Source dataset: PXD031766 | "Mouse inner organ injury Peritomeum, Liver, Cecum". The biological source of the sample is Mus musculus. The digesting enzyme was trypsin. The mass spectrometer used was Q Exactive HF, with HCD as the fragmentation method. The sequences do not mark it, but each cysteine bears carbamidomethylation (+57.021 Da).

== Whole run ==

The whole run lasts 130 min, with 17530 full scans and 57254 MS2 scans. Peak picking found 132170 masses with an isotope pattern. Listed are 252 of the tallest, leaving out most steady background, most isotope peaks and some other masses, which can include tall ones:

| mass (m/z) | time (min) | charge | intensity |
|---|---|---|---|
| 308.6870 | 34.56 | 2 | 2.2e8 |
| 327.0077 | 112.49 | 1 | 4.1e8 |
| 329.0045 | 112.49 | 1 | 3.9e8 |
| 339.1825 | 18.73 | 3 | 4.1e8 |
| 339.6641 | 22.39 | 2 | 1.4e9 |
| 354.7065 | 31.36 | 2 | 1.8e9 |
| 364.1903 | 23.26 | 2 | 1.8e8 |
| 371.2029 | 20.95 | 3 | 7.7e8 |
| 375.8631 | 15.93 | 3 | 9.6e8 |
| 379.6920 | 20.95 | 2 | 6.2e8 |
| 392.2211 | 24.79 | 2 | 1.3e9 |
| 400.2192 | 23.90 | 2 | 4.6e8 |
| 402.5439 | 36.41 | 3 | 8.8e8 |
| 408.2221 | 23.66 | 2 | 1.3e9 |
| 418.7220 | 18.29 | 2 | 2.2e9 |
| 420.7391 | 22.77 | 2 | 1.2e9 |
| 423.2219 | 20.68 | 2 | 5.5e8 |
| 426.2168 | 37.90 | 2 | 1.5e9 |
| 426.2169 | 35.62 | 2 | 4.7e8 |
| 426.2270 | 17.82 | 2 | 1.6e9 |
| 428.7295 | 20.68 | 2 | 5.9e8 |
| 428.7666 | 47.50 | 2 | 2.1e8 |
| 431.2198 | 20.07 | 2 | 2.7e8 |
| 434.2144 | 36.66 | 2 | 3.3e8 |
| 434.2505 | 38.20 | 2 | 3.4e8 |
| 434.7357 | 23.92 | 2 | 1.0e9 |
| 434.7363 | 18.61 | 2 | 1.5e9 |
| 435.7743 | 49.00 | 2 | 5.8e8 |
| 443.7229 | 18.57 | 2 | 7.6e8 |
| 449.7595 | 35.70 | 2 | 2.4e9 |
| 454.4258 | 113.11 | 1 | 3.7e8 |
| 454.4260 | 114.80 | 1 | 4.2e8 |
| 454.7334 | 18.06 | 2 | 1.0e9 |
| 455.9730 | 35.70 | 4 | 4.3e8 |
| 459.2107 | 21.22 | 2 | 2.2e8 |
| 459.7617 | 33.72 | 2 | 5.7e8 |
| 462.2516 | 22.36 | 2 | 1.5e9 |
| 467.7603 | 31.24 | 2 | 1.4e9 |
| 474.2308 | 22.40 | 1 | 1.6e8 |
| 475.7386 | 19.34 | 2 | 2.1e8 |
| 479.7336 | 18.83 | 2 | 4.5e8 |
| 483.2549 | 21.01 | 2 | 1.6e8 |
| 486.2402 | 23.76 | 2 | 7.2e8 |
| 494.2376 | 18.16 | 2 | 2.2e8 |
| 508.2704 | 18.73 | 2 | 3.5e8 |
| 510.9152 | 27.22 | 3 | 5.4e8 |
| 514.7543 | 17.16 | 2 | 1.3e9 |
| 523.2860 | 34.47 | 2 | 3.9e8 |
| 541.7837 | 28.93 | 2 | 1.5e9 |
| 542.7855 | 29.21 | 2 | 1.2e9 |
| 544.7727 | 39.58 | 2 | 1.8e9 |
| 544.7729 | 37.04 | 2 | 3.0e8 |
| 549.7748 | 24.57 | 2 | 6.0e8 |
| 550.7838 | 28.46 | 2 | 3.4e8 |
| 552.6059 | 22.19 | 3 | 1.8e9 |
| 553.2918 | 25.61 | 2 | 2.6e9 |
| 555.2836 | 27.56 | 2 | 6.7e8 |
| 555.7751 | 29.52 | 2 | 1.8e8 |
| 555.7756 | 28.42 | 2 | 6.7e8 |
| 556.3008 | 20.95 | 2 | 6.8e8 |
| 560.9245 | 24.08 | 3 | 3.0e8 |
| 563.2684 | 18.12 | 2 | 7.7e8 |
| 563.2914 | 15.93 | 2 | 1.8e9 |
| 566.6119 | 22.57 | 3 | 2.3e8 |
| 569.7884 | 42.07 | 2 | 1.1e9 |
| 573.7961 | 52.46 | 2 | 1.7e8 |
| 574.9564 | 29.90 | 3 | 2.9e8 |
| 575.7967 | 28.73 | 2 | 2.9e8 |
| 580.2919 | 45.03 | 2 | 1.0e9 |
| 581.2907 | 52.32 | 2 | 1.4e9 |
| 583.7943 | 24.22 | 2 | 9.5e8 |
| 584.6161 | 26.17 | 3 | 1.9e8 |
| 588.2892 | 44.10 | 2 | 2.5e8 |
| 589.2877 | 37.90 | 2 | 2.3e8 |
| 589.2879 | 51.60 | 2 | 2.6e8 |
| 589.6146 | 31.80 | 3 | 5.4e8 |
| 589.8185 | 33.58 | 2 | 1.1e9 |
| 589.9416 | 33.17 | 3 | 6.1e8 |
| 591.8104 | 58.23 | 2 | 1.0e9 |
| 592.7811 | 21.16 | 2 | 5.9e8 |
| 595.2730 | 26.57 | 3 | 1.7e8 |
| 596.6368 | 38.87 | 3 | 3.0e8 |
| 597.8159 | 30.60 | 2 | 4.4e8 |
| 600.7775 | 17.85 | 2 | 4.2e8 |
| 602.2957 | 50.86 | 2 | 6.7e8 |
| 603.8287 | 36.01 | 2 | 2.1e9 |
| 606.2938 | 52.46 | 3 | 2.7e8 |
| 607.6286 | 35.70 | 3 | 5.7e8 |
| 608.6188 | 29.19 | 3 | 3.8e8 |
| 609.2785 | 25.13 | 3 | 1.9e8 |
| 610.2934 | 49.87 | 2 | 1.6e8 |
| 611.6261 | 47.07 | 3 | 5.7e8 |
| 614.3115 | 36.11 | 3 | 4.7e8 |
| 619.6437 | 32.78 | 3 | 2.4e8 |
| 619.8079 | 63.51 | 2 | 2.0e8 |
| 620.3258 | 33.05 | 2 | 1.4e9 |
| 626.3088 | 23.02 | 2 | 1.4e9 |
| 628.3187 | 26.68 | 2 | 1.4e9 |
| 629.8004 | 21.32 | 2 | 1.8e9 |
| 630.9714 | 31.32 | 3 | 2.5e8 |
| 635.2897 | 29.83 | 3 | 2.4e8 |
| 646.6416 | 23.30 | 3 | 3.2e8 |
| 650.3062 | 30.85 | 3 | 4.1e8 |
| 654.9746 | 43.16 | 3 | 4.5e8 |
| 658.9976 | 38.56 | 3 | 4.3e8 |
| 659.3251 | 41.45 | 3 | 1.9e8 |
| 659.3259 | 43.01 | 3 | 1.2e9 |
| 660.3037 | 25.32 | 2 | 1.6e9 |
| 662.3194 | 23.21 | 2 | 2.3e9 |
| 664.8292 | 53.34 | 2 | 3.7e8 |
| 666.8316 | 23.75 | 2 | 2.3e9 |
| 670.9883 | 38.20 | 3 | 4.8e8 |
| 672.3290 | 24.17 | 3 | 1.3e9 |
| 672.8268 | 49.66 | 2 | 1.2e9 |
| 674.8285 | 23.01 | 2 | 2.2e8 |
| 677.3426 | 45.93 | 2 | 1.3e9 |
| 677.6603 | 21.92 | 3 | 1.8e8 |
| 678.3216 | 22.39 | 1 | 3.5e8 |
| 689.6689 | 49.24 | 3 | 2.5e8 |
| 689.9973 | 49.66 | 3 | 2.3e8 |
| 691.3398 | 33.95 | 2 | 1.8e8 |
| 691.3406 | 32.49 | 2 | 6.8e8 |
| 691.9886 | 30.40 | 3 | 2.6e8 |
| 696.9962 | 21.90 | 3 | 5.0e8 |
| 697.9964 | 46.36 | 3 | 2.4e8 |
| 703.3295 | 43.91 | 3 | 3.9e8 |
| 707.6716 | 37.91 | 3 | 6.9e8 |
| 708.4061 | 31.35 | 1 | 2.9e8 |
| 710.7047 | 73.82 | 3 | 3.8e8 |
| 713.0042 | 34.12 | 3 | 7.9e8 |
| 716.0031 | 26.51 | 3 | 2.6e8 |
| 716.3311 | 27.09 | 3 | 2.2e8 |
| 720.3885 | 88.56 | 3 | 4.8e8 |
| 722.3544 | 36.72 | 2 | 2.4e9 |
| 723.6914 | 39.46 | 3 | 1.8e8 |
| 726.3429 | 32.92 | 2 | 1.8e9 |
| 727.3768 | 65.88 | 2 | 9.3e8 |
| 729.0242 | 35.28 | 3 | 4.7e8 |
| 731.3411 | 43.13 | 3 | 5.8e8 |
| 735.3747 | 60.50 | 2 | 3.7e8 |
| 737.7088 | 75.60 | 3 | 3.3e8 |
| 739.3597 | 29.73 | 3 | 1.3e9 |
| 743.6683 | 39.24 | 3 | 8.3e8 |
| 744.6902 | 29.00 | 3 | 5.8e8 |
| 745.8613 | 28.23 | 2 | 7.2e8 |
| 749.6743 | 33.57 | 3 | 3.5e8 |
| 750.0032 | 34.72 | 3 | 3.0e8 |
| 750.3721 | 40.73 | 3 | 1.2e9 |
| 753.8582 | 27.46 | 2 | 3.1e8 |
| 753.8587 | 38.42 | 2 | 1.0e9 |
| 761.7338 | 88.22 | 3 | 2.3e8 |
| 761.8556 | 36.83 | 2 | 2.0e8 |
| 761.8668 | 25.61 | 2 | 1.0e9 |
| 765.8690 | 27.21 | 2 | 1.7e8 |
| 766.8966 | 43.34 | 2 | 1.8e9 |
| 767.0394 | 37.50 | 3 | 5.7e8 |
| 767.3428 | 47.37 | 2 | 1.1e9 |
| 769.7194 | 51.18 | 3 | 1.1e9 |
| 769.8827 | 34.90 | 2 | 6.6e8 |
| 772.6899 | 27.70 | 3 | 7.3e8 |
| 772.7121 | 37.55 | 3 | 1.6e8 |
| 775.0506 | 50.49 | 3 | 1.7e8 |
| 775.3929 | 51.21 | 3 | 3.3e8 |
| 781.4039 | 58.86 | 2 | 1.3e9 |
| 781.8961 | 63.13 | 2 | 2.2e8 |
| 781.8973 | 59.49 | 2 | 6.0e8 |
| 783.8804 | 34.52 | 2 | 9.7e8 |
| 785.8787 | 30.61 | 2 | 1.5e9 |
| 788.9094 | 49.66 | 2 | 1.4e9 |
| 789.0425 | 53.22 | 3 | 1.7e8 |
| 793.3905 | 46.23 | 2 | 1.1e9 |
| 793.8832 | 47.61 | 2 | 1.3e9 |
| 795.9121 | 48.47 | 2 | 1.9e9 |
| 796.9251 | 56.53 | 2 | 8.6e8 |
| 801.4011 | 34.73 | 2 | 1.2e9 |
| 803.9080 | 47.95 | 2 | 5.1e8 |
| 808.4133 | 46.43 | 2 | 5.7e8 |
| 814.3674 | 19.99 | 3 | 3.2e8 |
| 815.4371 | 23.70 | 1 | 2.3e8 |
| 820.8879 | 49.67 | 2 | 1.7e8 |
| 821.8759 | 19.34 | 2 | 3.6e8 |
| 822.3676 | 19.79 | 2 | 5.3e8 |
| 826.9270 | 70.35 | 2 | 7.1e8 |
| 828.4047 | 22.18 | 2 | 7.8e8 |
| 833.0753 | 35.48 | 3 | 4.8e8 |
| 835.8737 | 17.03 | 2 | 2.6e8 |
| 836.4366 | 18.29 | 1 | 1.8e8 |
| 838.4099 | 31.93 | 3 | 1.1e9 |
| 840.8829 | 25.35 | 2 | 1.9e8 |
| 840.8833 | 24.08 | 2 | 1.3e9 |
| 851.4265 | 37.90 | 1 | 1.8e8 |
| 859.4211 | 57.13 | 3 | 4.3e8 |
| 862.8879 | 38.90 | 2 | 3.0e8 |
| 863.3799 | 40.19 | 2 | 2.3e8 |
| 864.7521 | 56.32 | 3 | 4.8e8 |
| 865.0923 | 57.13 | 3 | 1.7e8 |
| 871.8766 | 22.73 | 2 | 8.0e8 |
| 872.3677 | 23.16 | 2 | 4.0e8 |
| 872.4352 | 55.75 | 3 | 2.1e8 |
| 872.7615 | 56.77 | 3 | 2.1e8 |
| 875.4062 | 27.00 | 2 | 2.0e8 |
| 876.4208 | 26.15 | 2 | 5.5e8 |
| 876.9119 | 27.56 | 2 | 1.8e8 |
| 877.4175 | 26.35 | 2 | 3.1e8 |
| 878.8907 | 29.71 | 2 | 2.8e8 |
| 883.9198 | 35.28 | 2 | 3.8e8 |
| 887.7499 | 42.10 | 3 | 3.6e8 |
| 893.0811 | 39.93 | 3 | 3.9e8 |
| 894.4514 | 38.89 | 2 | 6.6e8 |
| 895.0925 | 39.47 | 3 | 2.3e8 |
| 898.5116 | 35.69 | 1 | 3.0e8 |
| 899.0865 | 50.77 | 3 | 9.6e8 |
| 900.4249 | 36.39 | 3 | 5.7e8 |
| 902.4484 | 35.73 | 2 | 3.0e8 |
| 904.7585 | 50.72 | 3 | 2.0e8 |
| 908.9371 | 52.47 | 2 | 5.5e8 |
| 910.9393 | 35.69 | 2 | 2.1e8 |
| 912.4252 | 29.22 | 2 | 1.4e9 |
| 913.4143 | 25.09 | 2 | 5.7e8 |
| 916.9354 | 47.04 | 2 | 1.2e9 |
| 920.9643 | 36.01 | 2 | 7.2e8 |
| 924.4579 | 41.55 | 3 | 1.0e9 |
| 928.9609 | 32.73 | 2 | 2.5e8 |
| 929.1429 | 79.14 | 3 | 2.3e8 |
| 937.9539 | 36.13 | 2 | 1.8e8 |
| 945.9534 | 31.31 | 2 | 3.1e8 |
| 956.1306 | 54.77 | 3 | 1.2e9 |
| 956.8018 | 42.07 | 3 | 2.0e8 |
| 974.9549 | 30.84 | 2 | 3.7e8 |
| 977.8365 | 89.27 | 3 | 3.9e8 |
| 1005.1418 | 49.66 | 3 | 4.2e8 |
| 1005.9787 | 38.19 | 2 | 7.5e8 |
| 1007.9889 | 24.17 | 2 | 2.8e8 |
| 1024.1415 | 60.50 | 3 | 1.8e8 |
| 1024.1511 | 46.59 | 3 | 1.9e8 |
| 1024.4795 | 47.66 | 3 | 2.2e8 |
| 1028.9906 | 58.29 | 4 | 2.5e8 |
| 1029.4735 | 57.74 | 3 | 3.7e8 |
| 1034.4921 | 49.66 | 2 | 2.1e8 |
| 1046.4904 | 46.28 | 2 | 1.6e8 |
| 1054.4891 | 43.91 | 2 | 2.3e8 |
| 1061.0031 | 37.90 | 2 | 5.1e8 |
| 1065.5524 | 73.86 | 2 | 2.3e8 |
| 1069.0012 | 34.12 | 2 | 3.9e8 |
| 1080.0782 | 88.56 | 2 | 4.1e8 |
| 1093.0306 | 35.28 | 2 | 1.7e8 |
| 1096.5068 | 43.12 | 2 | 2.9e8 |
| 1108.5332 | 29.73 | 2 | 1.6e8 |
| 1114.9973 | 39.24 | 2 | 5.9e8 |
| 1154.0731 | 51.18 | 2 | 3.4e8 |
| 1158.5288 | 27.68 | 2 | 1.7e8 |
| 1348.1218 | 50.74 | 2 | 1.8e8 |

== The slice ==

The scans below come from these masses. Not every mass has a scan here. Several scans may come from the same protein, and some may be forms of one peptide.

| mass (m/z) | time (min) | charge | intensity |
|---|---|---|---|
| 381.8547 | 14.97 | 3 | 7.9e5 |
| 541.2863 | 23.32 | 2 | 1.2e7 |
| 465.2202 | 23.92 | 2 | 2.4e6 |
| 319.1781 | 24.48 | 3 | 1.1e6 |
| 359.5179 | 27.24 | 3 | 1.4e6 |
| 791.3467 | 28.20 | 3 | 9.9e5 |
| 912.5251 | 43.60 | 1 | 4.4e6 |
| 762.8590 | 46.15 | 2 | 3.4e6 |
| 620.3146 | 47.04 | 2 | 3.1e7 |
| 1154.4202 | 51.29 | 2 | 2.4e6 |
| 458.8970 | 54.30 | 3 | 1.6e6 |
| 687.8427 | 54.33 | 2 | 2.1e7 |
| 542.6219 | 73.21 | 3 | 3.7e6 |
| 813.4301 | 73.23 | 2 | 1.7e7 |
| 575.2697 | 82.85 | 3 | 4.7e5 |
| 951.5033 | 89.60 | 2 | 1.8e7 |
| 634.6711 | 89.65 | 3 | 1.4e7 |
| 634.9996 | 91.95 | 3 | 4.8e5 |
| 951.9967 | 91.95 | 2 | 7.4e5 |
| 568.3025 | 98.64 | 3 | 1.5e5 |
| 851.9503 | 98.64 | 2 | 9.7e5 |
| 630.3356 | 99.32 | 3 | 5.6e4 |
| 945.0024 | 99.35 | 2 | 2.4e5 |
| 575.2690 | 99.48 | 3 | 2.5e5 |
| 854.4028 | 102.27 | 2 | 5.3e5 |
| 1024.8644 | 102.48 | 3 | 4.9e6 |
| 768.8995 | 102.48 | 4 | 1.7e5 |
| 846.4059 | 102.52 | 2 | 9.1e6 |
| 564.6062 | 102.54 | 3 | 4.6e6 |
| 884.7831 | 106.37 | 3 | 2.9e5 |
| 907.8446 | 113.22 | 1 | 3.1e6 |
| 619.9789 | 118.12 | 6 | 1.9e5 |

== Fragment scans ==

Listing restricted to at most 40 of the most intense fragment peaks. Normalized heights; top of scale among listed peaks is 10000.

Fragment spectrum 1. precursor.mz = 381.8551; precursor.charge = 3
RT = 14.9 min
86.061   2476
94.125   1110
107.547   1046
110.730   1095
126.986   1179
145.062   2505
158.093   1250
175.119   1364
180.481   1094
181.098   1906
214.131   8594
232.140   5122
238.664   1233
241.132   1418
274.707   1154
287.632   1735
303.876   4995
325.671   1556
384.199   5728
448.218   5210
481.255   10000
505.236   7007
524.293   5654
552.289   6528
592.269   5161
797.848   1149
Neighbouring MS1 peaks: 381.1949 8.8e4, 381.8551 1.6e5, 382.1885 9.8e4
Best match: RGPP[+15.9949]GASGSEGR - 0.70
Peak annotations:
86.061   2476 ?
94.125   1110 ?
107.547   1046 ?
110.730   1095 ?
126.986   1179 ?
145.062   2505 SG internal
158.093   1250 y1-NH3
175.119   1364 y1
180.481   1094 ?
181.098   1906 y3^2
214.131   8594 b2
232.140   5122 y2
238.664   1233 ?
241.132   1418 b5^2
274.707   1154 ?
287.632   1735 y6-H2O^2
303.876   4995 ?
325.671   1556 ?
384.199   5728 ?
448.218   5210 y4
481.255   10000 b5
505.236   7007 y5
524.293   5654 a6
552.289   6528 b6
592.269   5161 y6
797.848   1149 ?

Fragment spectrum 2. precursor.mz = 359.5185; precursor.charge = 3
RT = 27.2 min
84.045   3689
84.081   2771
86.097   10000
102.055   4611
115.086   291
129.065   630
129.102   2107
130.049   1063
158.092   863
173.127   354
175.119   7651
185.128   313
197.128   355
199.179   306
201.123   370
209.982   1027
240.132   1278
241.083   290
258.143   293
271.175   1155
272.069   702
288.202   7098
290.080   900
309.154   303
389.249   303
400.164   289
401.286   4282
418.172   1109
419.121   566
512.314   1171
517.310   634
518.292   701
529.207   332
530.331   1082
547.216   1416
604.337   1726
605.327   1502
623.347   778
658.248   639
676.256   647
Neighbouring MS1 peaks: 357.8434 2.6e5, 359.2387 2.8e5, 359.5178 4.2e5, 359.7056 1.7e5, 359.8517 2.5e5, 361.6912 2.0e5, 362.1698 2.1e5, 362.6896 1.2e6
Best match: KECEEIIR - 0.99
Peak annotations:
84.045   3689 E-H2O immonium
84.081   2771 K-NH3 immonium
86.097   10000 L/I immonium
102.055   4611 E immonium
115.086   291 ?
129.065   630 ?
129.102   2107 ?
130.049   1063 ?
158.092   863 y1-NH3
173.127   354 ?
175.119   7651 y1
185.128   313 ?
197.128   355 ?
199.179   306 ?
201.123   370 ?
209.982   1027 ?
240.132   1278 b2-H2O
241.083   290 ?
258.143   293 b2
271.175   1155 y2-NH3
272.069   702 EC-H2O internal
288.202   7098 y2
290.080   900 EC internal
309.154   303 ?
389.249   303 ?
400.164   289 b3-H2O
401.286   4282 y3
418.172   1109 b3
419.121   566 ECE internal
512.314   1171 y4-H2O
517.310   634 ?
518.292   701 ?
529.207   332 b4-H2O
530.331   1082 y4
547.216   1416 b4
604.337   1726 ?
605.327   1502 ?
623.347   778 ?
658.248   639 b5-H2O
676.256   647 b5

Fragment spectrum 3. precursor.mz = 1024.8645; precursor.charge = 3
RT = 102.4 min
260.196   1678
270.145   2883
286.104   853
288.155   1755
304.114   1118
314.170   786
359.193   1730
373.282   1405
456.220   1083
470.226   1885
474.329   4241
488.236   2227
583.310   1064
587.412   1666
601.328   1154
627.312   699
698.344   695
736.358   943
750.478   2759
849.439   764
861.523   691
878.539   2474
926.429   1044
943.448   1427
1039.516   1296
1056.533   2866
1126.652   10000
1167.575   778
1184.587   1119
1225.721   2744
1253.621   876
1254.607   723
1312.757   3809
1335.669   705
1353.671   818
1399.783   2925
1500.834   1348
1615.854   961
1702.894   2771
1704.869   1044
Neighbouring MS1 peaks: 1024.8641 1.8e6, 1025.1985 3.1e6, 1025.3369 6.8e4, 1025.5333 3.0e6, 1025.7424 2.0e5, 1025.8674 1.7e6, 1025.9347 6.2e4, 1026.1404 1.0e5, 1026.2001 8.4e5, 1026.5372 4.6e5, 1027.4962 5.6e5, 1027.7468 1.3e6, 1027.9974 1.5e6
Best match: SSIAELNNNIQSVSDTSSVTFQYLTLLK - 0.99
Peak annotations:
260.196   1678 y2
270.145   2883 b3-H2O
286.104   853 SDT-H2O internal
288.155   1755 b3
304.114   1118 SDT internal
314.170   786 IAE internal
359.193   1730 b4
373.282   1405 y3
456.220   1083 LNNN internal
470.226   1885 b5-H2O
474.329   4241 y4
488.236   2227 b5
583.310   1064 b6-H2O
587.412   1666 y5
601.328   1154 ?
627.312   699 ?
698.344   695 b7-NH3
736.358   943 ?
750.478   2759 y6
849.439   764 ?
861.523   691 ?
878.539   2474 y7
926.429   1044 b9-NH3
943.448   1427 b9
1039.516   1296 b10-NH3
1056.533   2866 b10
1126.652   10000 y9
1167.575   778 b11-NH3
1184.587   1119 b11
1225.721   2744 y10
1253.621   876 b12-H2O
1254.607   723 b12-NH3
1312.757   3809 y11
1335.669   705 ?
1353.671   818 b13-NH3
1399.783   2925 y12
1500.834   1348 y13
1615.854   961 y14
1702.894   2771 y15
1704.869   1044 ?

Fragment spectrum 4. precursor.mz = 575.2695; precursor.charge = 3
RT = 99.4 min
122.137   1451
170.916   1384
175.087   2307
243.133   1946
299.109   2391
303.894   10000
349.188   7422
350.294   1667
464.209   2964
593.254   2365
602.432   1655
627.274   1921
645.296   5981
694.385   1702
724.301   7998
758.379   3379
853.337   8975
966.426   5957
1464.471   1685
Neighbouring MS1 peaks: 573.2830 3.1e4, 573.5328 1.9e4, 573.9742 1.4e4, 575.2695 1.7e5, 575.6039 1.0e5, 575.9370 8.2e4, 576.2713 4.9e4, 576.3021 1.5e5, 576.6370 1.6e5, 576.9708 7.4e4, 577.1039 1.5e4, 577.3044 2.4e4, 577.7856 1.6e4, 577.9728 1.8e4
Best match: M[+15.9949]GPTELLIEMEDW[+15.9949]K - 0.60; alternatively MGP[+15.9949]TELLIEMEDW[+15.9949]K - 0.15
Peak annotations under the best match:
122.137   1451 ?
170.916   1384 ?
175.087   2307 ?
243.133   1946 EL internal
299.109   2391 ?
303.894   10000 ?
349.188   7422 y2
350.294   1667 ?
464.209   2964 y3
593.254   2365 y4
602.432   1655 ?
627.274   1921 b6-H2O
645.296   5981 b6
694.385   1702 ?
724.301   7998 y5
758.379   3379 b7
853.337   8975 y6
966.426   5957 y7
1464.471   1685 ?

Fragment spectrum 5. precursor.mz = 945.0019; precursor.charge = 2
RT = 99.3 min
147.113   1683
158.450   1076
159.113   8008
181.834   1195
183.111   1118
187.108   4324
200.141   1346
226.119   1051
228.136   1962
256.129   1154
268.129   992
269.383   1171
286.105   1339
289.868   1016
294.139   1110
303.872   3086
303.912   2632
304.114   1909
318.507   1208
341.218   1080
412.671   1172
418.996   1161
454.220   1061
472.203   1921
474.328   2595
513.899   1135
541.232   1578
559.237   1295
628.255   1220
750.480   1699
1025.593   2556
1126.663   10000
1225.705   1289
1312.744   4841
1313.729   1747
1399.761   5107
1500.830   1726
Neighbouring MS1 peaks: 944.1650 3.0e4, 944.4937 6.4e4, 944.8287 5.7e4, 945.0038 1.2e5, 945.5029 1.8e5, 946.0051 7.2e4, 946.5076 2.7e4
Compared with scan 3, the neutral mass is about 1183.58 Da lighter. The peaks in common include scan 3's y4, y6, y9, y10, y11, y12 and y13.
Best match: SVSDTSSVTFQYLTLLK - 0.99
Peak annotations:
147.113   1683 y1
158.450   1076 ?
159.113   8008 a2
181.834   1195 ?
183.111   1118 ?
187.108   4324 b2
200.141   1346 ?
226.119   1051 ?
228.136   1962 ?
256.129   1154 b3-H2O
268.129   992 ?
269.383   1171 ?
286.105   1339 SDT-H2O internal
289.868   1016 ?
294.139   1110 ?
303.872   3086 ?
303.912   2632 ?
304.114   1909 SDT internal
318.507   1208 ?
341.218   1080 ?
412.671   1172 ?
418.996   1161 ?
454.220   1061 ?
472.203   1921 b5-H2O
474.328   2595 y4
513.899   1135 ?
541.232   1578 ?
559.237   1295 b6-H2O
628.255   1220 ?
750.480   1699 y6
1025.593   2556 y8
1126.663   10000 y9
1225.705   1289 y10
1312.744   4841 y11
1313.729   1747 ?
1399.761   5107 y12
1500.830   1726 y13

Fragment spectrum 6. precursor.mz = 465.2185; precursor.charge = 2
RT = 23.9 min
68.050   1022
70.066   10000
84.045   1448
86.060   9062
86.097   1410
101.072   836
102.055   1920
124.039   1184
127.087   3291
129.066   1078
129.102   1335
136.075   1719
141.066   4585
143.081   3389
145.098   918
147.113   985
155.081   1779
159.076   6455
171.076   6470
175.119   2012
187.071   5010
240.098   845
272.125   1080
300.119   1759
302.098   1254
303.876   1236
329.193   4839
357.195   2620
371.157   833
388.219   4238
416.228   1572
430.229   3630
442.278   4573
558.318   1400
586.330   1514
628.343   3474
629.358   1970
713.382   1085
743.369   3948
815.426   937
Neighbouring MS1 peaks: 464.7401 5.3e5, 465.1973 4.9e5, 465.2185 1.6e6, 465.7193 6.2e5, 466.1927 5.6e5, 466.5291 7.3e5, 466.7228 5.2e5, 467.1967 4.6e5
Best match: GEDGEIGPR - 0.70
Peak annotations:
68.050   1022 ?
70.066   10000 P immonium
84.045   1448 E-H2O immonium
86.060   9062 ?
86.097   1410 L/I immonium
101.072   836 ?
102.055   1920 E immonium
124.039   1184 ?
127.087   3291 ?
129.066   1078 ?
129.102   1335 ?
136.075   1719 ?
141.066   4585 ?
143.081   3389 ?
145.098   918 ?
147.113   985 ?
155.081   1779 ?
159.076   6455 a2
171.076   6470 ?
175.119   2012 y1
187.071   5010 b2
240.098   845 ?
272.125   1080 ?
300.119   1759 ?
302.098   1254 b3
303.876   1236 ?
329.193   4839 y3
357.195   2620 ?
371.157   833 ?
388.219   4238 ?
416.228   1572 ?
430.229   3630 ?
442.278   4573 y4
558.318   1400 ?
586.330   1514 ?
628.343   3474 y6
629.358   1970 ?
713.382   1085 ?
743.369   3948 y7
815.426   937 ?

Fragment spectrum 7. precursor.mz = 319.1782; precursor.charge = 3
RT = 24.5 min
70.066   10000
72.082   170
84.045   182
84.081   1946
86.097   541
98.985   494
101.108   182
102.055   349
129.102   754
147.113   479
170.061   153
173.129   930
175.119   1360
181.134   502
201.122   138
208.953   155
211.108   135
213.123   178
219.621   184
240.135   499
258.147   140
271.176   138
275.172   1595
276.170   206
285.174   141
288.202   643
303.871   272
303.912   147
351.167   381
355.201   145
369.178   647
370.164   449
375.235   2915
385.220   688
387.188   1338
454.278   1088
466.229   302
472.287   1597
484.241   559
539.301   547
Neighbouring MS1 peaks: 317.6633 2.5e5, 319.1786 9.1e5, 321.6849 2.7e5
Best match: KEEPPSLR - 0.99
Peak annotations:
70.066   10000 P immonium
72.082   170 ?
84.045   182 E-H2O immonium
84.081   1946 K-NH3 immonium
86.097   541 L/I immonium
98.985   494 ?
101.108   182 a1
102.055   349 E immonium
129.102   754 ?
147.113   479 ?
170.061   153 ?
173.129   930 SL-CO internal
175.119   1360 y1
181.134   502 ?
201.122   138 SL internal
208.953   155 ?
211.108   135 ?
213.123   178 ?
219.621   184 ?
240.135   499 b2-H2O
258.147   140 b2
271.176   138 y2-NH3
275.172   1595 ?
276.170   206 y5-H2O^2
285.174   141 y5^2
288.202   643 y2
303.871   272 ?
303.912   147 ?
351.167   381 ?
355.201   145 ?
369.178   647 b3-H2O
370.164   449 b3-NH3
375.235   2915 y3
385.220   688 ?
387.188   1338 b3
454.278   1088 y4-H2O
466.229   302 b4-H2O
472.287   1597 y4
484.241   559 b4
539.301   547 ?

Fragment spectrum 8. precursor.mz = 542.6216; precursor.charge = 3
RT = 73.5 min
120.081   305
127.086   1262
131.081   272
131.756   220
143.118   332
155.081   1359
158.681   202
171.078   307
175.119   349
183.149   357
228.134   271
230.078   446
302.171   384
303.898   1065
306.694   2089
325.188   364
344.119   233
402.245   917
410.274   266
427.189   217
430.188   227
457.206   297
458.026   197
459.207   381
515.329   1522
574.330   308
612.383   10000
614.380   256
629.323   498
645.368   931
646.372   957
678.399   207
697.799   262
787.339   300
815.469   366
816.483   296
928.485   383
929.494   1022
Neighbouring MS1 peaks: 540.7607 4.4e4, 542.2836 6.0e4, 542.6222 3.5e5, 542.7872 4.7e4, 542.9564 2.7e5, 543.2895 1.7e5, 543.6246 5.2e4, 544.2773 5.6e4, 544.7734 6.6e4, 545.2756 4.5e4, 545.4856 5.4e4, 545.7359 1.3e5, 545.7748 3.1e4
Best match: IDETVNDNIPLNLR - 0.90
Peak annotations:
120.081   305 ?
127.086   1262 ?
131.081   272 ?
131.756   220 ?
143.118   332 ?
155.081   1359 ?
158.681   202 ?
171.078   307 ?
175.119   349 y1
183.149   357 ?
228.134   271 NI internal
230.078   446 ND internal
302.171   384 ?
303.898   1065 ?
306.694   2089 y5^2
325.188   364 NIP internal
344.119   233 NDN internal
402.245   917 y3
410.274   266 ?
427.189   217 ?
430.188   227 ?
457.206   297 NDNI internal
458.026   197 ?
459.207   381 b4
515.329   1522 y4
574.330   308 ?
612.383   10000 y5
614.380   256 ?
629.323   498 ?
645.368   931 ?
646.372   957 ?
678.399   207 ?
697.799   262 ?
787.339   300 b7
815.469   366 ?
816.483   296 ?
928.485   383 ?
929.494   1022 ?

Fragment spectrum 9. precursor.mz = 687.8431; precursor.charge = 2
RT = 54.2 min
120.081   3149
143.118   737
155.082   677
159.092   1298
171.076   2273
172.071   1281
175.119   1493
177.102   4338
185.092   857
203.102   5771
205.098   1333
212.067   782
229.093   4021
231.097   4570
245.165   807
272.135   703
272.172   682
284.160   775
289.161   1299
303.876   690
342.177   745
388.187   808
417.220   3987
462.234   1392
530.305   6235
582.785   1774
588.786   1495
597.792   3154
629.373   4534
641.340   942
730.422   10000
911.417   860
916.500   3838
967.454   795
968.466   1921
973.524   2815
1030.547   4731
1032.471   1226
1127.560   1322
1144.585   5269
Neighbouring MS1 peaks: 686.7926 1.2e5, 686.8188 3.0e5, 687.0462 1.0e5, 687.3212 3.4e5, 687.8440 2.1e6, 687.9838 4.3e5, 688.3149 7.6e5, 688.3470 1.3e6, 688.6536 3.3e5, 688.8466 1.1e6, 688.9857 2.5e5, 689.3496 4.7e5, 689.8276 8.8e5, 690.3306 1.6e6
Best match: TENGGWTVIQNR - 0.99
Peak annotations:
120.081   3149 ?
143.118   737 ?
155.082   677 ?
159.092   1298 W immonium
171.076   2273 ?
172.071   1281 NG internal
175.119   1493 y1
177.102   4338 ?
185.092   857 ?
203.102   5771 a2
205.098   1333 ?
212.067   782 ?
229.093   4021 NGG internal
231.097   4570 b2
245.165   807 ?
272.135   703 y2-NH3
272.172   682 ?
284.160   775 ?
289.161   1299 y2
303.876   690 ?
342.177   745 ?
388.187   808 ?
417.220   3987 y3
462.234   1392 ?
530.305   6235 y4
582.785   1774 ?
588.786   1495 ?
597.792   3154 ?
629.373   4534 y5
641.340   942 ?
730.422   10000 y6
911.417   860 ?
916.500   3838 y7
967.454   795 ?
968.466   1921 ?
973.524   2815 y8
1030.547   4731 y9
1032.471   1226 ?
1127.560   1322 y10-NH3
1144.585   5269 y10

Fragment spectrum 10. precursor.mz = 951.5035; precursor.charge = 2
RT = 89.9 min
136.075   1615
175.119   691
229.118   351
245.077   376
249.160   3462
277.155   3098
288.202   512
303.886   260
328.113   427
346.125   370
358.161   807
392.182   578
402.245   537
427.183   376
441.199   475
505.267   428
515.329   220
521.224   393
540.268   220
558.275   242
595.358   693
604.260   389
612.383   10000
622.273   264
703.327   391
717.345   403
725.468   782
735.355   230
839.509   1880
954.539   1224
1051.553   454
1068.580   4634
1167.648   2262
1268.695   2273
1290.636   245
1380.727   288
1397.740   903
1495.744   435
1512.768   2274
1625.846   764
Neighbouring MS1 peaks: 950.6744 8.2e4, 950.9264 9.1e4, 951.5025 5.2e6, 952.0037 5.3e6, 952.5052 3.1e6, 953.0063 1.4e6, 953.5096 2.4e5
Relative to scan 8, this peptide measures about 276.15 Da heavier. Shared peaks include that scan's y1, y3, y4 and y5. Shifted by that mass: scan 8's b4 to 735.355 (b6 here).
Best match: LYIDETVNDNIPLNLR - 0.99
Peak annotations:
136.075   1615 Y immonium
175.119   691 y1
229.118   351 ID internal
245.077   376 DE internal
249.160   3462 a2
277.155   3098 b2
288.202   512 y2
303.886   260 ?
328.113   427 DET-H2O internal
346.125   370 DET internal
358.161   807 IDE internal
392.182   578 YID internal
402.245   537 y3
427.183   376 ?
441.199   475 ?
505.267   428 b4
515.329   220 y4
521.224   393 YIDE internal
540.268   220 ?
558.275   242 ?
595.358   693 y5-NH3
604.260   389 ?
612.383   10000 y5
622.273   264 ?
703.327   391 ?
717.345   403 b6-H2O
725.468   782 y6
735.355   230 b6
839.509   1880 y7
954.539   1224 y8
1051.553   454 y9-NH3
1068.580   4634 y9
1167.648   2262 y10
1268.695   2273 y11
1290.636   245 ?
1380.727   288 ?
1397.740   903 y12
1495.744   435 y13-NH3
1512.768   2274 y13
1625.846   764 y14

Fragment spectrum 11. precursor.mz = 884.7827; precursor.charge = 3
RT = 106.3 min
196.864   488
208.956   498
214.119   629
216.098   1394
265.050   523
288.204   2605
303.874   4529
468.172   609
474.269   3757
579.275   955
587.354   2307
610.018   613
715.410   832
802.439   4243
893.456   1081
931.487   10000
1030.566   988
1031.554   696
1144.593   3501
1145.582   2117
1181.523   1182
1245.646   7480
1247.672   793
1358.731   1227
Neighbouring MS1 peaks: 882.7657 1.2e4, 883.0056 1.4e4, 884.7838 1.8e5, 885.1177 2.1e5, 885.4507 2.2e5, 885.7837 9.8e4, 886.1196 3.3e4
Best match: YSSQLSQVQCLITNVESQLGEIR - 0.99
Peak annotations:
196.864   488 ?
208.956   498 ?
214.119   629 NV internal
216.098   1394 SQ internal
265.050   523 ?
288.204   2605 y2
303.874   4529 ?
468.172   609 ?
474.269   3757 y4
579.275   955 b5
587.354   2307 y5
610.018   613 ?
715.410   832 y6
802.439   4243 y7
893.456   1081 ?
931.487   10000 y8
1030.566   988 y9
1031.554   696 ?
1144.593   3501 y10
1145.582   2117 ?
1181.523   1182 b10
1245.646   7480 y11
1247.672   793 ?
1358.731   1227 y12

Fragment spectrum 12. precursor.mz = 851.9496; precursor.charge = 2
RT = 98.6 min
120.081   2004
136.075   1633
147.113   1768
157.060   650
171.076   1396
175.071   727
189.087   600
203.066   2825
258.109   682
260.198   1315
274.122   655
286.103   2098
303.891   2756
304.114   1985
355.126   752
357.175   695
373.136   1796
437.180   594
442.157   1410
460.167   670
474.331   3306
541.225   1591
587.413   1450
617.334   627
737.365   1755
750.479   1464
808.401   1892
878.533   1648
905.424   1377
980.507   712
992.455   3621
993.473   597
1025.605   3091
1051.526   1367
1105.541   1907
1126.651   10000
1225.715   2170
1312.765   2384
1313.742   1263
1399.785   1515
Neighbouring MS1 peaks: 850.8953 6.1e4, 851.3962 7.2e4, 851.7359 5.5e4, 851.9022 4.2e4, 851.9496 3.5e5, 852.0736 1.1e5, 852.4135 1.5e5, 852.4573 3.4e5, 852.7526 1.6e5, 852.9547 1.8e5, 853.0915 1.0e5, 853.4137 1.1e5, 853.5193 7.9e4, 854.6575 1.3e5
Relative to scan 5, the neutral mass is about 186.10 Da lighter. The peaks in common include that scan's y1, y4, y6, y8, y9, y10, y11 and y12.
Best match: SDTSSVTFQYLTLLK - 0.99
Peak annotations:
120.081   2004 F immonium
136.075   1633 Y immonium
147.113   1768 y1
157.060   650 ?
171.076   1396 TS-H2O internal
175.071   727 a2
189.087   600 TS internal
203.066   2825 b2
258.109   682 ?
260.198   1315 y2
274.122   655 ?
286.103   2098 b3-H2O
303.891   2756 ?
304.114   1985 b3
355.126   752 ?
357.175   695 ?
373.136   1796 b4-H2O
437.180   594 ?
442.157   1410 ?
460.167   670 b5-H2O
474.331   3306 y4
541.225   1591 ?
587.413   1450 y5
617.334   627 ?
737.365   1755 ?
750.479   1464 y6
808.401   1892 ?
878.533   1648 y7
905.424   1377 ?
980.507   712 ?
992.455   3621 ?
993.473   597 ?
1025.605   3091 y8
1051.526   1367 ?
1105.541   1907 ?
1126.651   10000 y9
1225.715   2170 y10
1312.765   2384 y11
1313.742   1263 ?
1399.785   1515 y12

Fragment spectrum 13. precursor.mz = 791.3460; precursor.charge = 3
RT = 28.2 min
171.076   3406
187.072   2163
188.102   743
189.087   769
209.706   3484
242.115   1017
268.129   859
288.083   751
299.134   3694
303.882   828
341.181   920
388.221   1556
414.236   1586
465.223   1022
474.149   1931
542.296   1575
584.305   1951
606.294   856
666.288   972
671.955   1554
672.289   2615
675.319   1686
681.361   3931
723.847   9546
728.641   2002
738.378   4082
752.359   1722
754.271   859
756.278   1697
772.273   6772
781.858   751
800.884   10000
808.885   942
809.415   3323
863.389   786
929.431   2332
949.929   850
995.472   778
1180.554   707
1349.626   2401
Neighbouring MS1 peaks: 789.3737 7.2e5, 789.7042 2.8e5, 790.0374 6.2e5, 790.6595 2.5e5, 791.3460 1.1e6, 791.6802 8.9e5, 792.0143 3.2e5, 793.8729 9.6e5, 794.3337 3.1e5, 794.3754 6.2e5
Best match: GEDGDP[+15.9949]GQPGPP[+15.9949]GPSGEAGPP[+15.9949]GPP[+15.9949]GK - 0.30
Peak annotations:
171.076   3406 P[+15.9949]G internal
187.072   2163 b2
188.102   743 ?
189.087   769 ?
209.706   3484 ?
242.115   1017 GPS internal
268.129   859 GPP[+15.9949] internal
288.083   751 DGD internal
299.134   3694 P[+15.9949]GQ internal
303.882   828 ?
341.181   920 y7^2
388.221   1556 ?
414.236   1586 y4
465.223   1022 ?
474.149   1931 b5
542.296   1575 ?
584.305   1951 y6
606.294   856 ?
666.288   972 ?
671.955   1554 ?
672.289   2615 ?
675.319   1686 y15^2
681.361   3931 y7
723.847   9546 y16^2
728.641   2002 ?
738.378   4082 y8
752.359   1722 y17^2
754.271   859 b8-H2O
756.278   1697 ?
772.273   6772 b8
781.858   751 ?
800.884   10000 y18^2
808.885   942 ?
809.415   3323 y9
863.389   786 ?
929.431   2332 ?
949.929   850 ?
995.472   778 y11
1180.554   707 ?
1349.626   2401 y15

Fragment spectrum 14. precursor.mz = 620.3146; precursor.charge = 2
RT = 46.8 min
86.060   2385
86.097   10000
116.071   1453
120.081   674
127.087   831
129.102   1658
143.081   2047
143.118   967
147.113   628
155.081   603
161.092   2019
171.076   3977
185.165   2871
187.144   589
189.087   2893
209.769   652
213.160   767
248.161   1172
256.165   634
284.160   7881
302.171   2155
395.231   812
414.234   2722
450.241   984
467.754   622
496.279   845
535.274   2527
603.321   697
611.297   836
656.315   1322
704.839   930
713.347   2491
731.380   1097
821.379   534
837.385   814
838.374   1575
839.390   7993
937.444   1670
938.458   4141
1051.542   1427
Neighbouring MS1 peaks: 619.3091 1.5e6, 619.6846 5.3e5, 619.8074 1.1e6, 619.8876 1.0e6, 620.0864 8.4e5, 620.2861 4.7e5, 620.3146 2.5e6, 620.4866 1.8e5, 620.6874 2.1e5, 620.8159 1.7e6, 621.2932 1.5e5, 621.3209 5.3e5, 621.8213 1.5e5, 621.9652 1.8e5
Best match: unidentified

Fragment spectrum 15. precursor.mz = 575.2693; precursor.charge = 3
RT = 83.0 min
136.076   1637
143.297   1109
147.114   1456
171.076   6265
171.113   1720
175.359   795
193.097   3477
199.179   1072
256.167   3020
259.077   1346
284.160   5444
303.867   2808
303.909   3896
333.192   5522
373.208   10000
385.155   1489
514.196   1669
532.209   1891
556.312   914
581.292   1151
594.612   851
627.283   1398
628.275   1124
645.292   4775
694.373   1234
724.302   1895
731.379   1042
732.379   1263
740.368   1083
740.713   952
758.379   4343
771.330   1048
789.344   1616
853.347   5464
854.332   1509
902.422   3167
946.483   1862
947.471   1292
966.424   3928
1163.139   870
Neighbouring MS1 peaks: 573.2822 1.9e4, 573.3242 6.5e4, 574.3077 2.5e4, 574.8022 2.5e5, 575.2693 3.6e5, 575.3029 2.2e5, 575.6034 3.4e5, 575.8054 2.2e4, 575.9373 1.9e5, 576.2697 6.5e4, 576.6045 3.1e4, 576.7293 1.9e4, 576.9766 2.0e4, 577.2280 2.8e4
Best match: M[+15.9949]GPTELLIEM[+15.9949]EDWK - 0.55; alternatively MGP[+15.9949]TELLIEM[+15.9949]EDWK - 0.20
Peak annotations under the best match:
136.076   1637 ?
143.297   1109 ?
147.114   1456 y1
171.076   6265 ?
171.113   1720 ?
175.359   795 ?
193.097   3477 ?
199.179   1072 ?
256.167   3020 ?
259.077   1346 ?
284.160   5444 ?
303.867   2808 ?
303.909   3896 ?
333.192   5522 y2
373.208   10000 ?
385.155   1489 b4-H2O
514.196   1669 b5-H2O
532.209   1891 b5
556.312   914 ?
581.292   1151 b6-CH4SO
594.612   851 ?
627.283   1398 b6-H2O
628.275   1124 ?
645.292   4775 b6
694.373   1234 ?
724.302   1895 y5
731.379   1042 ?
732.379   1263 ?
740.368   1083 b7-H2O
740.713   952 ?
758.379   4343 b7
771.330   1048 ?
789.344   1616 y6-CH4SO
853.347   5464 y6
854.332   1509 ?
902.422   3167 ?
946.483   1862 ?
947.471   1292 ?
966.424   3928 y7
1163.139   870 ?

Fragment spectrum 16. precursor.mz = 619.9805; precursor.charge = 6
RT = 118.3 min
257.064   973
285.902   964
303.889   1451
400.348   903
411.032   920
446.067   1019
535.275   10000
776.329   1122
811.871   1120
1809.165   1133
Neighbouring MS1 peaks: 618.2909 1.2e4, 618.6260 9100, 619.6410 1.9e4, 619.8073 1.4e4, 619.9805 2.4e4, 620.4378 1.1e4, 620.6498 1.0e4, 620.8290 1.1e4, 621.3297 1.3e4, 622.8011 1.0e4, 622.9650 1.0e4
Best match: EEGLGAENLRGSGM[+15.9949]IAGESSLAYDEVITISLVTCR selected as M+1 - 0.55
Peak annotations:
257.064   973 ?
285.902   964 ?
303.889   1451 ?
400.348   903 ?
411.032   920 ?
446.067   1019 ?
535.275   10000 y4
776.329   1122 ?
811.871   1120 ?
1809.165   1133 ?

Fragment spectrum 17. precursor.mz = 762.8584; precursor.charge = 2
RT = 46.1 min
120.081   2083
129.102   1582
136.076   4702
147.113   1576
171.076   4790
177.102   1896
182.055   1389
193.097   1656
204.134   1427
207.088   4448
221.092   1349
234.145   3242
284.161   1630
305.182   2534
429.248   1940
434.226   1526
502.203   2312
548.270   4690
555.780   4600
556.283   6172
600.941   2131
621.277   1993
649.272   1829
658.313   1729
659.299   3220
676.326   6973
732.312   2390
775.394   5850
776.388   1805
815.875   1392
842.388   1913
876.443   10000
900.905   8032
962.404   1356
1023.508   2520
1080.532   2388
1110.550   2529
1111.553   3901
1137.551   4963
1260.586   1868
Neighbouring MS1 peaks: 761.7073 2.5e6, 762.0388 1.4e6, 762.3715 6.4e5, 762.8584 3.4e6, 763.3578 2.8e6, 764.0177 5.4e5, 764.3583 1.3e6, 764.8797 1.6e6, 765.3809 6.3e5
Best match: AH[+15.9949]YGGFTVQNEASK - 0.70
Peak annotations:
120.081   2083 F immonium
129.102   1582 y1-H2O
136.076   4702 Y immonium
147.113   1576 y1
171.076   4790 ?
177.102   1896 ?
182.055   1389 ?
193.097   1656 YG-CO internal
204.134   1427 ?
207.088   4448 b2-H2O
221.092   1349 YG internal
234.145   3242 y2
284.161   1630 ?
305.182   2534 y3
429.248   1940 ?
434.226   1526 y4
502.203   2312 b5
548.270   4690 y5
555.780   4600 ?
556.283   6172 ?
600.941   2131 ?
621.277   1993 a6
649.272   1829 b6
658.313   1729 y6-H2O
659.299   3220 y6-NH3
676.326   6973 y6
732.312   2390 b7-H2O
775.394   5850 y7
776.388   1805 ?
815.875   1392 ?
842.388   1913 ?
876.443   10000 y8
900.905   8032 ?
962.404   1356 ?
1023.508   2520 y9
1080.532   2388 y10
1110.550   2529 ?
1111.553   3901 ?
1137.551   4963 y11
1260.586   1868 ?

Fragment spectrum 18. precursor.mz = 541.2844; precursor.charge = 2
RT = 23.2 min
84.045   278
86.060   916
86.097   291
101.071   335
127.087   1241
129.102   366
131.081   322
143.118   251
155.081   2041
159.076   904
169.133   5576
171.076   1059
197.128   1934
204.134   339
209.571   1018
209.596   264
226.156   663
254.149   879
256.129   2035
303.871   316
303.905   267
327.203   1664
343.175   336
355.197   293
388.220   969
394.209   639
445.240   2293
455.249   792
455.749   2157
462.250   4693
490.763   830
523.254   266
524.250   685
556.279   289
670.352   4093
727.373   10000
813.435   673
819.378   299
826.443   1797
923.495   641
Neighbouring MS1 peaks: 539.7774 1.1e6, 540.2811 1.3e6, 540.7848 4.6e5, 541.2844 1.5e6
Best match: TGPVGPQGPSGK - 0.99
Peak annotations:
84.045   278 Q-NH3 immonium
86.060   916 ?
86.097   291 ?
101.071   335 Q immonium
127.087   1241 GP-CO internal
129.102   366 y1-H2O
131.081   322 a2
143.118   251 ?
155.081   2041 GP internal
159.076   904 b2
169.133   5576 PV-CO internal
171.076   1059 ?
197.128   1934 PV internal
204.134   339 y2
209.571   1018 ?
209.596   264 ?
226.156   663 ?
254.149   879 GPV internal
256.129   2035 b3
303.871   316 ?
303.905   267 ?
327.203   1664 a4
343.175   336 ?
355.197   293 b4
388.220   969 y4
394.209   639 b5-H2O
445.240   2293 y5
455.249   792 ?
455.749   2157 ?
462.250   4693 y10^2
490.763   830 y11^2
523.254   266 ?
524.250   685 PQGPSG internal
556.279   289 y6-NH3
670.352   4093 y7
727.373   10000 y8
813.435   673 ?
819.378   299 ?
826.443   1797 y9
923.495   641 y10

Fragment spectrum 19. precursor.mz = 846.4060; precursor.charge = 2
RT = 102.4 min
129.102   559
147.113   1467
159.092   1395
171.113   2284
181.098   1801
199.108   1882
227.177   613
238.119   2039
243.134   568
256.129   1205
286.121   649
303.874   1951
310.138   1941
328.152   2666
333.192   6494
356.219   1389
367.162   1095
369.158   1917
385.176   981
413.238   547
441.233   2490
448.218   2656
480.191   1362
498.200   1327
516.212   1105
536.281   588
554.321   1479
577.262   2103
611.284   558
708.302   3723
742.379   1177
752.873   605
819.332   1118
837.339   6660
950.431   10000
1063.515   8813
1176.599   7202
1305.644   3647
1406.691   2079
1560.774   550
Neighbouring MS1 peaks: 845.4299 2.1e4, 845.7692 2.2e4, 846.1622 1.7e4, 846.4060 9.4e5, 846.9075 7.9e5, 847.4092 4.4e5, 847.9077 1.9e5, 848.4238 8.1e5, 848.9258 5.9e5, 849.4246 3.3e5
Best match: MGPTELLIEMEDWK - 0.99
Peak annotations:
129.102   559 y1-H2O
147.113   1467 y1
159.092   1395 W immonium
171.113   2284 PT-CO internal
181.098   1801 PT-H2O internal
199.108   1882 PT internal
227.177   613 LL internal
238.119   2039 GPT-H2O internal
243.134   568 EL internal
256.129   1205 GPT internal
286.121   649 b3
303.874   1951 ?
310.138   1941 PTE-H2O internal
328.152   2666 PTE internal
333.192   6494 y2
356.219   1389 ELL internal
367.162   1095 ?
369.158   1917 b4-H2O
385.176   981 ?
413.238   547 ?
441.233   2490 PTEL internal
448.218   2656 y3
480.191   1362 ?
498.200   1327 b5-H2O
516.212   1105 b5
536.281   588 ?
554.321   1479 PTELL internal
577.262   2103 y4
611.284   558 b6-H2O
708.302   3723 y5
742.379   1177 b7
752.873   605 ?
819.332   1118 y6-H2O
837.339   6660 y6
950.431   10000 y7
1063.515   8813 y8
1176.599   7202 y9
1305.644   3647 y10
1406.691   2079 y11
1560.774   550 y13

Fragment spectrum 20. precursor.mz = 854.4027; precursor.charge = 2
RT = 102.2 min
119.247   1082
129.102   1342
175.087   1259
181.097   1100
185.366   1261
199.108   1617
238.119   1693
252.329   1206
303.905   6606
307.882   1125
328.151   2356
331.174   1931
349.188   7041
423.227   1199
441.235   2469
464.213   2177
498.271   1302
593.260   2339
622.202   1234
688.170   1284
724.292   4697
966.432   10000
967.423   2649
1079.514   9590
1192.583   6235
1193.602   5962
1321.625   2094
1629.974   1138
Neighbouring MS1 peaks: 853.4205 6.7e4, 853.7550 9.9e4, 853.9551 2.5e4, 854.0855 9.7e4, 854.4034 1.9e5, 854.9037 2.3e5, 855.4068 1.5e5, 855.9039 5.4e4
Compared with scan 19, this peptide measures about 15.99 Da heavier. Moved by the same mass: scan 19's y2 to 349.188, y3 to 464.213, y4 to 593.260, y5 to 724.292, y7 to 966.432.
Best match: MGPTELLIEMEDW[+15.9949]K - 0.75
Peak annotations:
119.247   1082 ?
129.102   1342 y1-H2O
175.087   1259 ?
181.097   1100 PT-H2O internal
185.366   1261 ?
199.108   1617 PT internal
238.119   1693 ?
252.329   1206 ?
303.905   6606 ?
307.882   1125 ?
328.151   2356 PTE internal
331.174   1931 y2-H2O
349.188   7041 y2
423.227   1199 ?
441.235   2469 PTEL internal
464.213   2177 y3
498.271   1302 ?
593.260   2339 y4
622.202   1234 ?
688.170   1284 ?
724.292   4697 y5
966.432   10000 y7
967.423   2649 ?
1079.514   9590 y8
1192.583   6235 y9
1193.602   5962 ?
1321.625   2094 y10
1629.974   1138 ?

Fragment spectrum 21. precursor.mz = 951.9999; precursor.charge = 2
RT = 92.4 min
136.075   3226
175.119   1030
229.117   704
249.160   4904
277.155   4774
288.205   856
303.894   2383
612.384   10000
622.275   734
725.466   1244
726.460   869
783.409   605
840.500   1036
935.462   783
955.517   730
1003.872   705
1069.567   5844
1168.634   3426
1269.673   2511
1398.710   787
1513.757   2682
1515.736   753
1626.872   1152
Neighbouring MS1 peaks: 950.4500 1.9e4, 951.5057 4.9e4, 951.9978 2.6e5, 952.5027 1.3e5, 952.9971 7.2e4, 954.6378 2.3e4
Against scan 10, the neutral mass is about 0.99 Da heavier. The peaks in common include scan 10's b2, y1, y2, y5 and y6. Shifted by that mass: that scan's y7 to 840.500, y8 to 955.517, y9 to 1069.567, y10 to 1168.634, y11 to 1269.673.
Best match: LYIDETVNDN[+0.9840]IPLNLR - 0.90
Peak annotations:
136.075   3226 Y immonium
175.119   1030 y1
229.117   704 ID internal
249.160   4904 a2
277.155   4774 b2
288.205   856 y2
303.894   2383 ?
612.384   10000 y5
622.275   734 ?
725.466   1244 y6
726.460   869 ?
783.409   605 ?
840.500   1036 y7
935.462   783 ?
955.517   730 y8
1003.872   705 ?
1069.567   5844 y9
1168.634   3426 y10
1269.673   2511 y11
1398.710   787 y12
1513.757   2682 y13
1515.736   753 ?
1626.872   1152 ?

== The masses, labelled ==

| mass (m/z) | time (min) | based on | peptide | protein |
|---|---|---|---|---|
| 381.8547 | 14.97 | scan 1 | RGPP[+15.9949]GASGSEGR (uncertain) | Col11a1, if the peptide is right |
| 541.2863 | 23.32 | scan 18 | TGPVGPQGPSGK | Col11a1 |
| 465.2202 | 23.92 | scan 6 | GEDGEIGPR (uncertain) | Col11a1, if the peptide is right |
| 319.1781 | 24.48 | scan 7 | KEEPPSLR | Fgb |
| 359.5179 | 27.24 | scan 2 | KECEEIIR | Fgb |
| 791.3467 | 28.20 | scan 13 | GEDGDP[+15.9949]GQPGPP[+15.9949]GPSGEAGPP[+15.9949]GPP[+15.9949]GK (only a guess) | Col11a1, if the peptide is right |
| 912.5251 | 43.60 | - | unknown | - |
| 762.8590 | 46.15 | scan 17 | AH[+15.9949]YGGFTVQNEASK (uncertain) | Fgb, if the peptide is right |
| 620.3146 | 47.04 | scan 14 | unknown | - |
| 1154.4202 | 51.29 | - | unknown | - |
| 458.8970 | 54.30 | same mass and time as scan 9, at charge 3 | TENGGWTVIQNR | Fgb |
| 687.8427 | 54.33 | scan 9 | TENGGWTVIQNR | Fgb |
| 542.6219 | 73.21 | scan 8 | IDETVNDNIPLNLR | Fgb |
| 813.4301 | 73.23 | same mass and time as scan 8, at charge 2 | IDETVNDNIPLNLR | Fgb |
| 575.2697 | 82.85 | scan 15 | M[+15.9949]GPTELLIEM[+15.9949]EDWK (uncertain) | Fgb, if the peptide is right |
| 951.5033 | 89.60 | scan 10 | LYIDETVNDNIPLNLR | Fgb |
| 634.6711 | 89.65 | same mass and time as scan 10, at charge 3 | LYIDETVNDNIPLNLR | Fgb |
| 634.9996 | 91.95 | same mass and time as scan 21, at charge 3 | LYIDETVNDN[+0.9840]IPLNLR | Fgb |
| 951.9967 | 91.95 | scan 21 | LYIDETVNDN[+0.9840]IPLNLR | Fgb |
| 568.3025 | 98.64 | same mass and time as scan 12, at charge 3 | SDTSSVTFQYLTLLK | Fgb |
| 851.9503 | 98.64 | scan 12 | SDTSSVTFQYLTLLK | Fgb |
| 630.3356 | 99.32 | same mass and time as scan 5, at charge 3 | SVSDTSSVTFQYLTLLK | Fgb |
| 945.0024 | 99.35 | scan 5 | SVSDTSSVTFQYLTLLK | Fgb |
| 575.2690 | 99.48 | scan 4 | M[+15.9949]GPTELLIEMEDW[+15.9949]K (uncertain) | Fgb, if the peptide is right |
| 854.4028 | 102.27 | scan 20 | MGPTELLIEMEDW[+15.9949]K (uncertain) | Fgb, if the peptide is right |
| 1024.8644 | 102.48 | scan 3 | SSIAELNNNIQSVSDTSSVTFQYLTLLK | Fgb |
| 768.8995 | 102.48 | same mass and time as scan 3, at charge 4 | SSIAELNNNIQSVSDTSSVTFQYLTLLK | Fgb |
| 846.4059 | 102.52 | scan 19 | MGPTELLIEMEDWK | Fgb |
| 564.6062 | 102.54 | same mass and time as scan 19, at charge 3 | MGPTELLIEMEDWK | Fgb |
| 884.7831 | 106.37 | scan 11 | YSSQLSQVQCLITNVESQLGEIR | Krt33a (or a close relative), a contaminant |
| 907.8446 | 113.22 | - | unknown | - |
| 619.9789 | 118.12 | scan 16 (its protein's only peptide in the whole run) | EEGLGAENLRGSGM[+15.9949]IAGESSLAYDEVITISLVTCR selected as M+1 (uncertain) | Acaca, if the peptide is right (rests on one peptide) |

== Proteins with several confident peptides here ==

- Scans 2, 3, 5, 7, 8, 9, 10, 12, 19 and 21: 9 peptides of Fibrinogen beta chain (Fgb, Q8K0E8). These scans cover residues 43-50, 115-142, 171-186, 229-236, 264-275 and 325-338 of its 481 residues. Scans 4, 15, 17 and 20 may belong here too.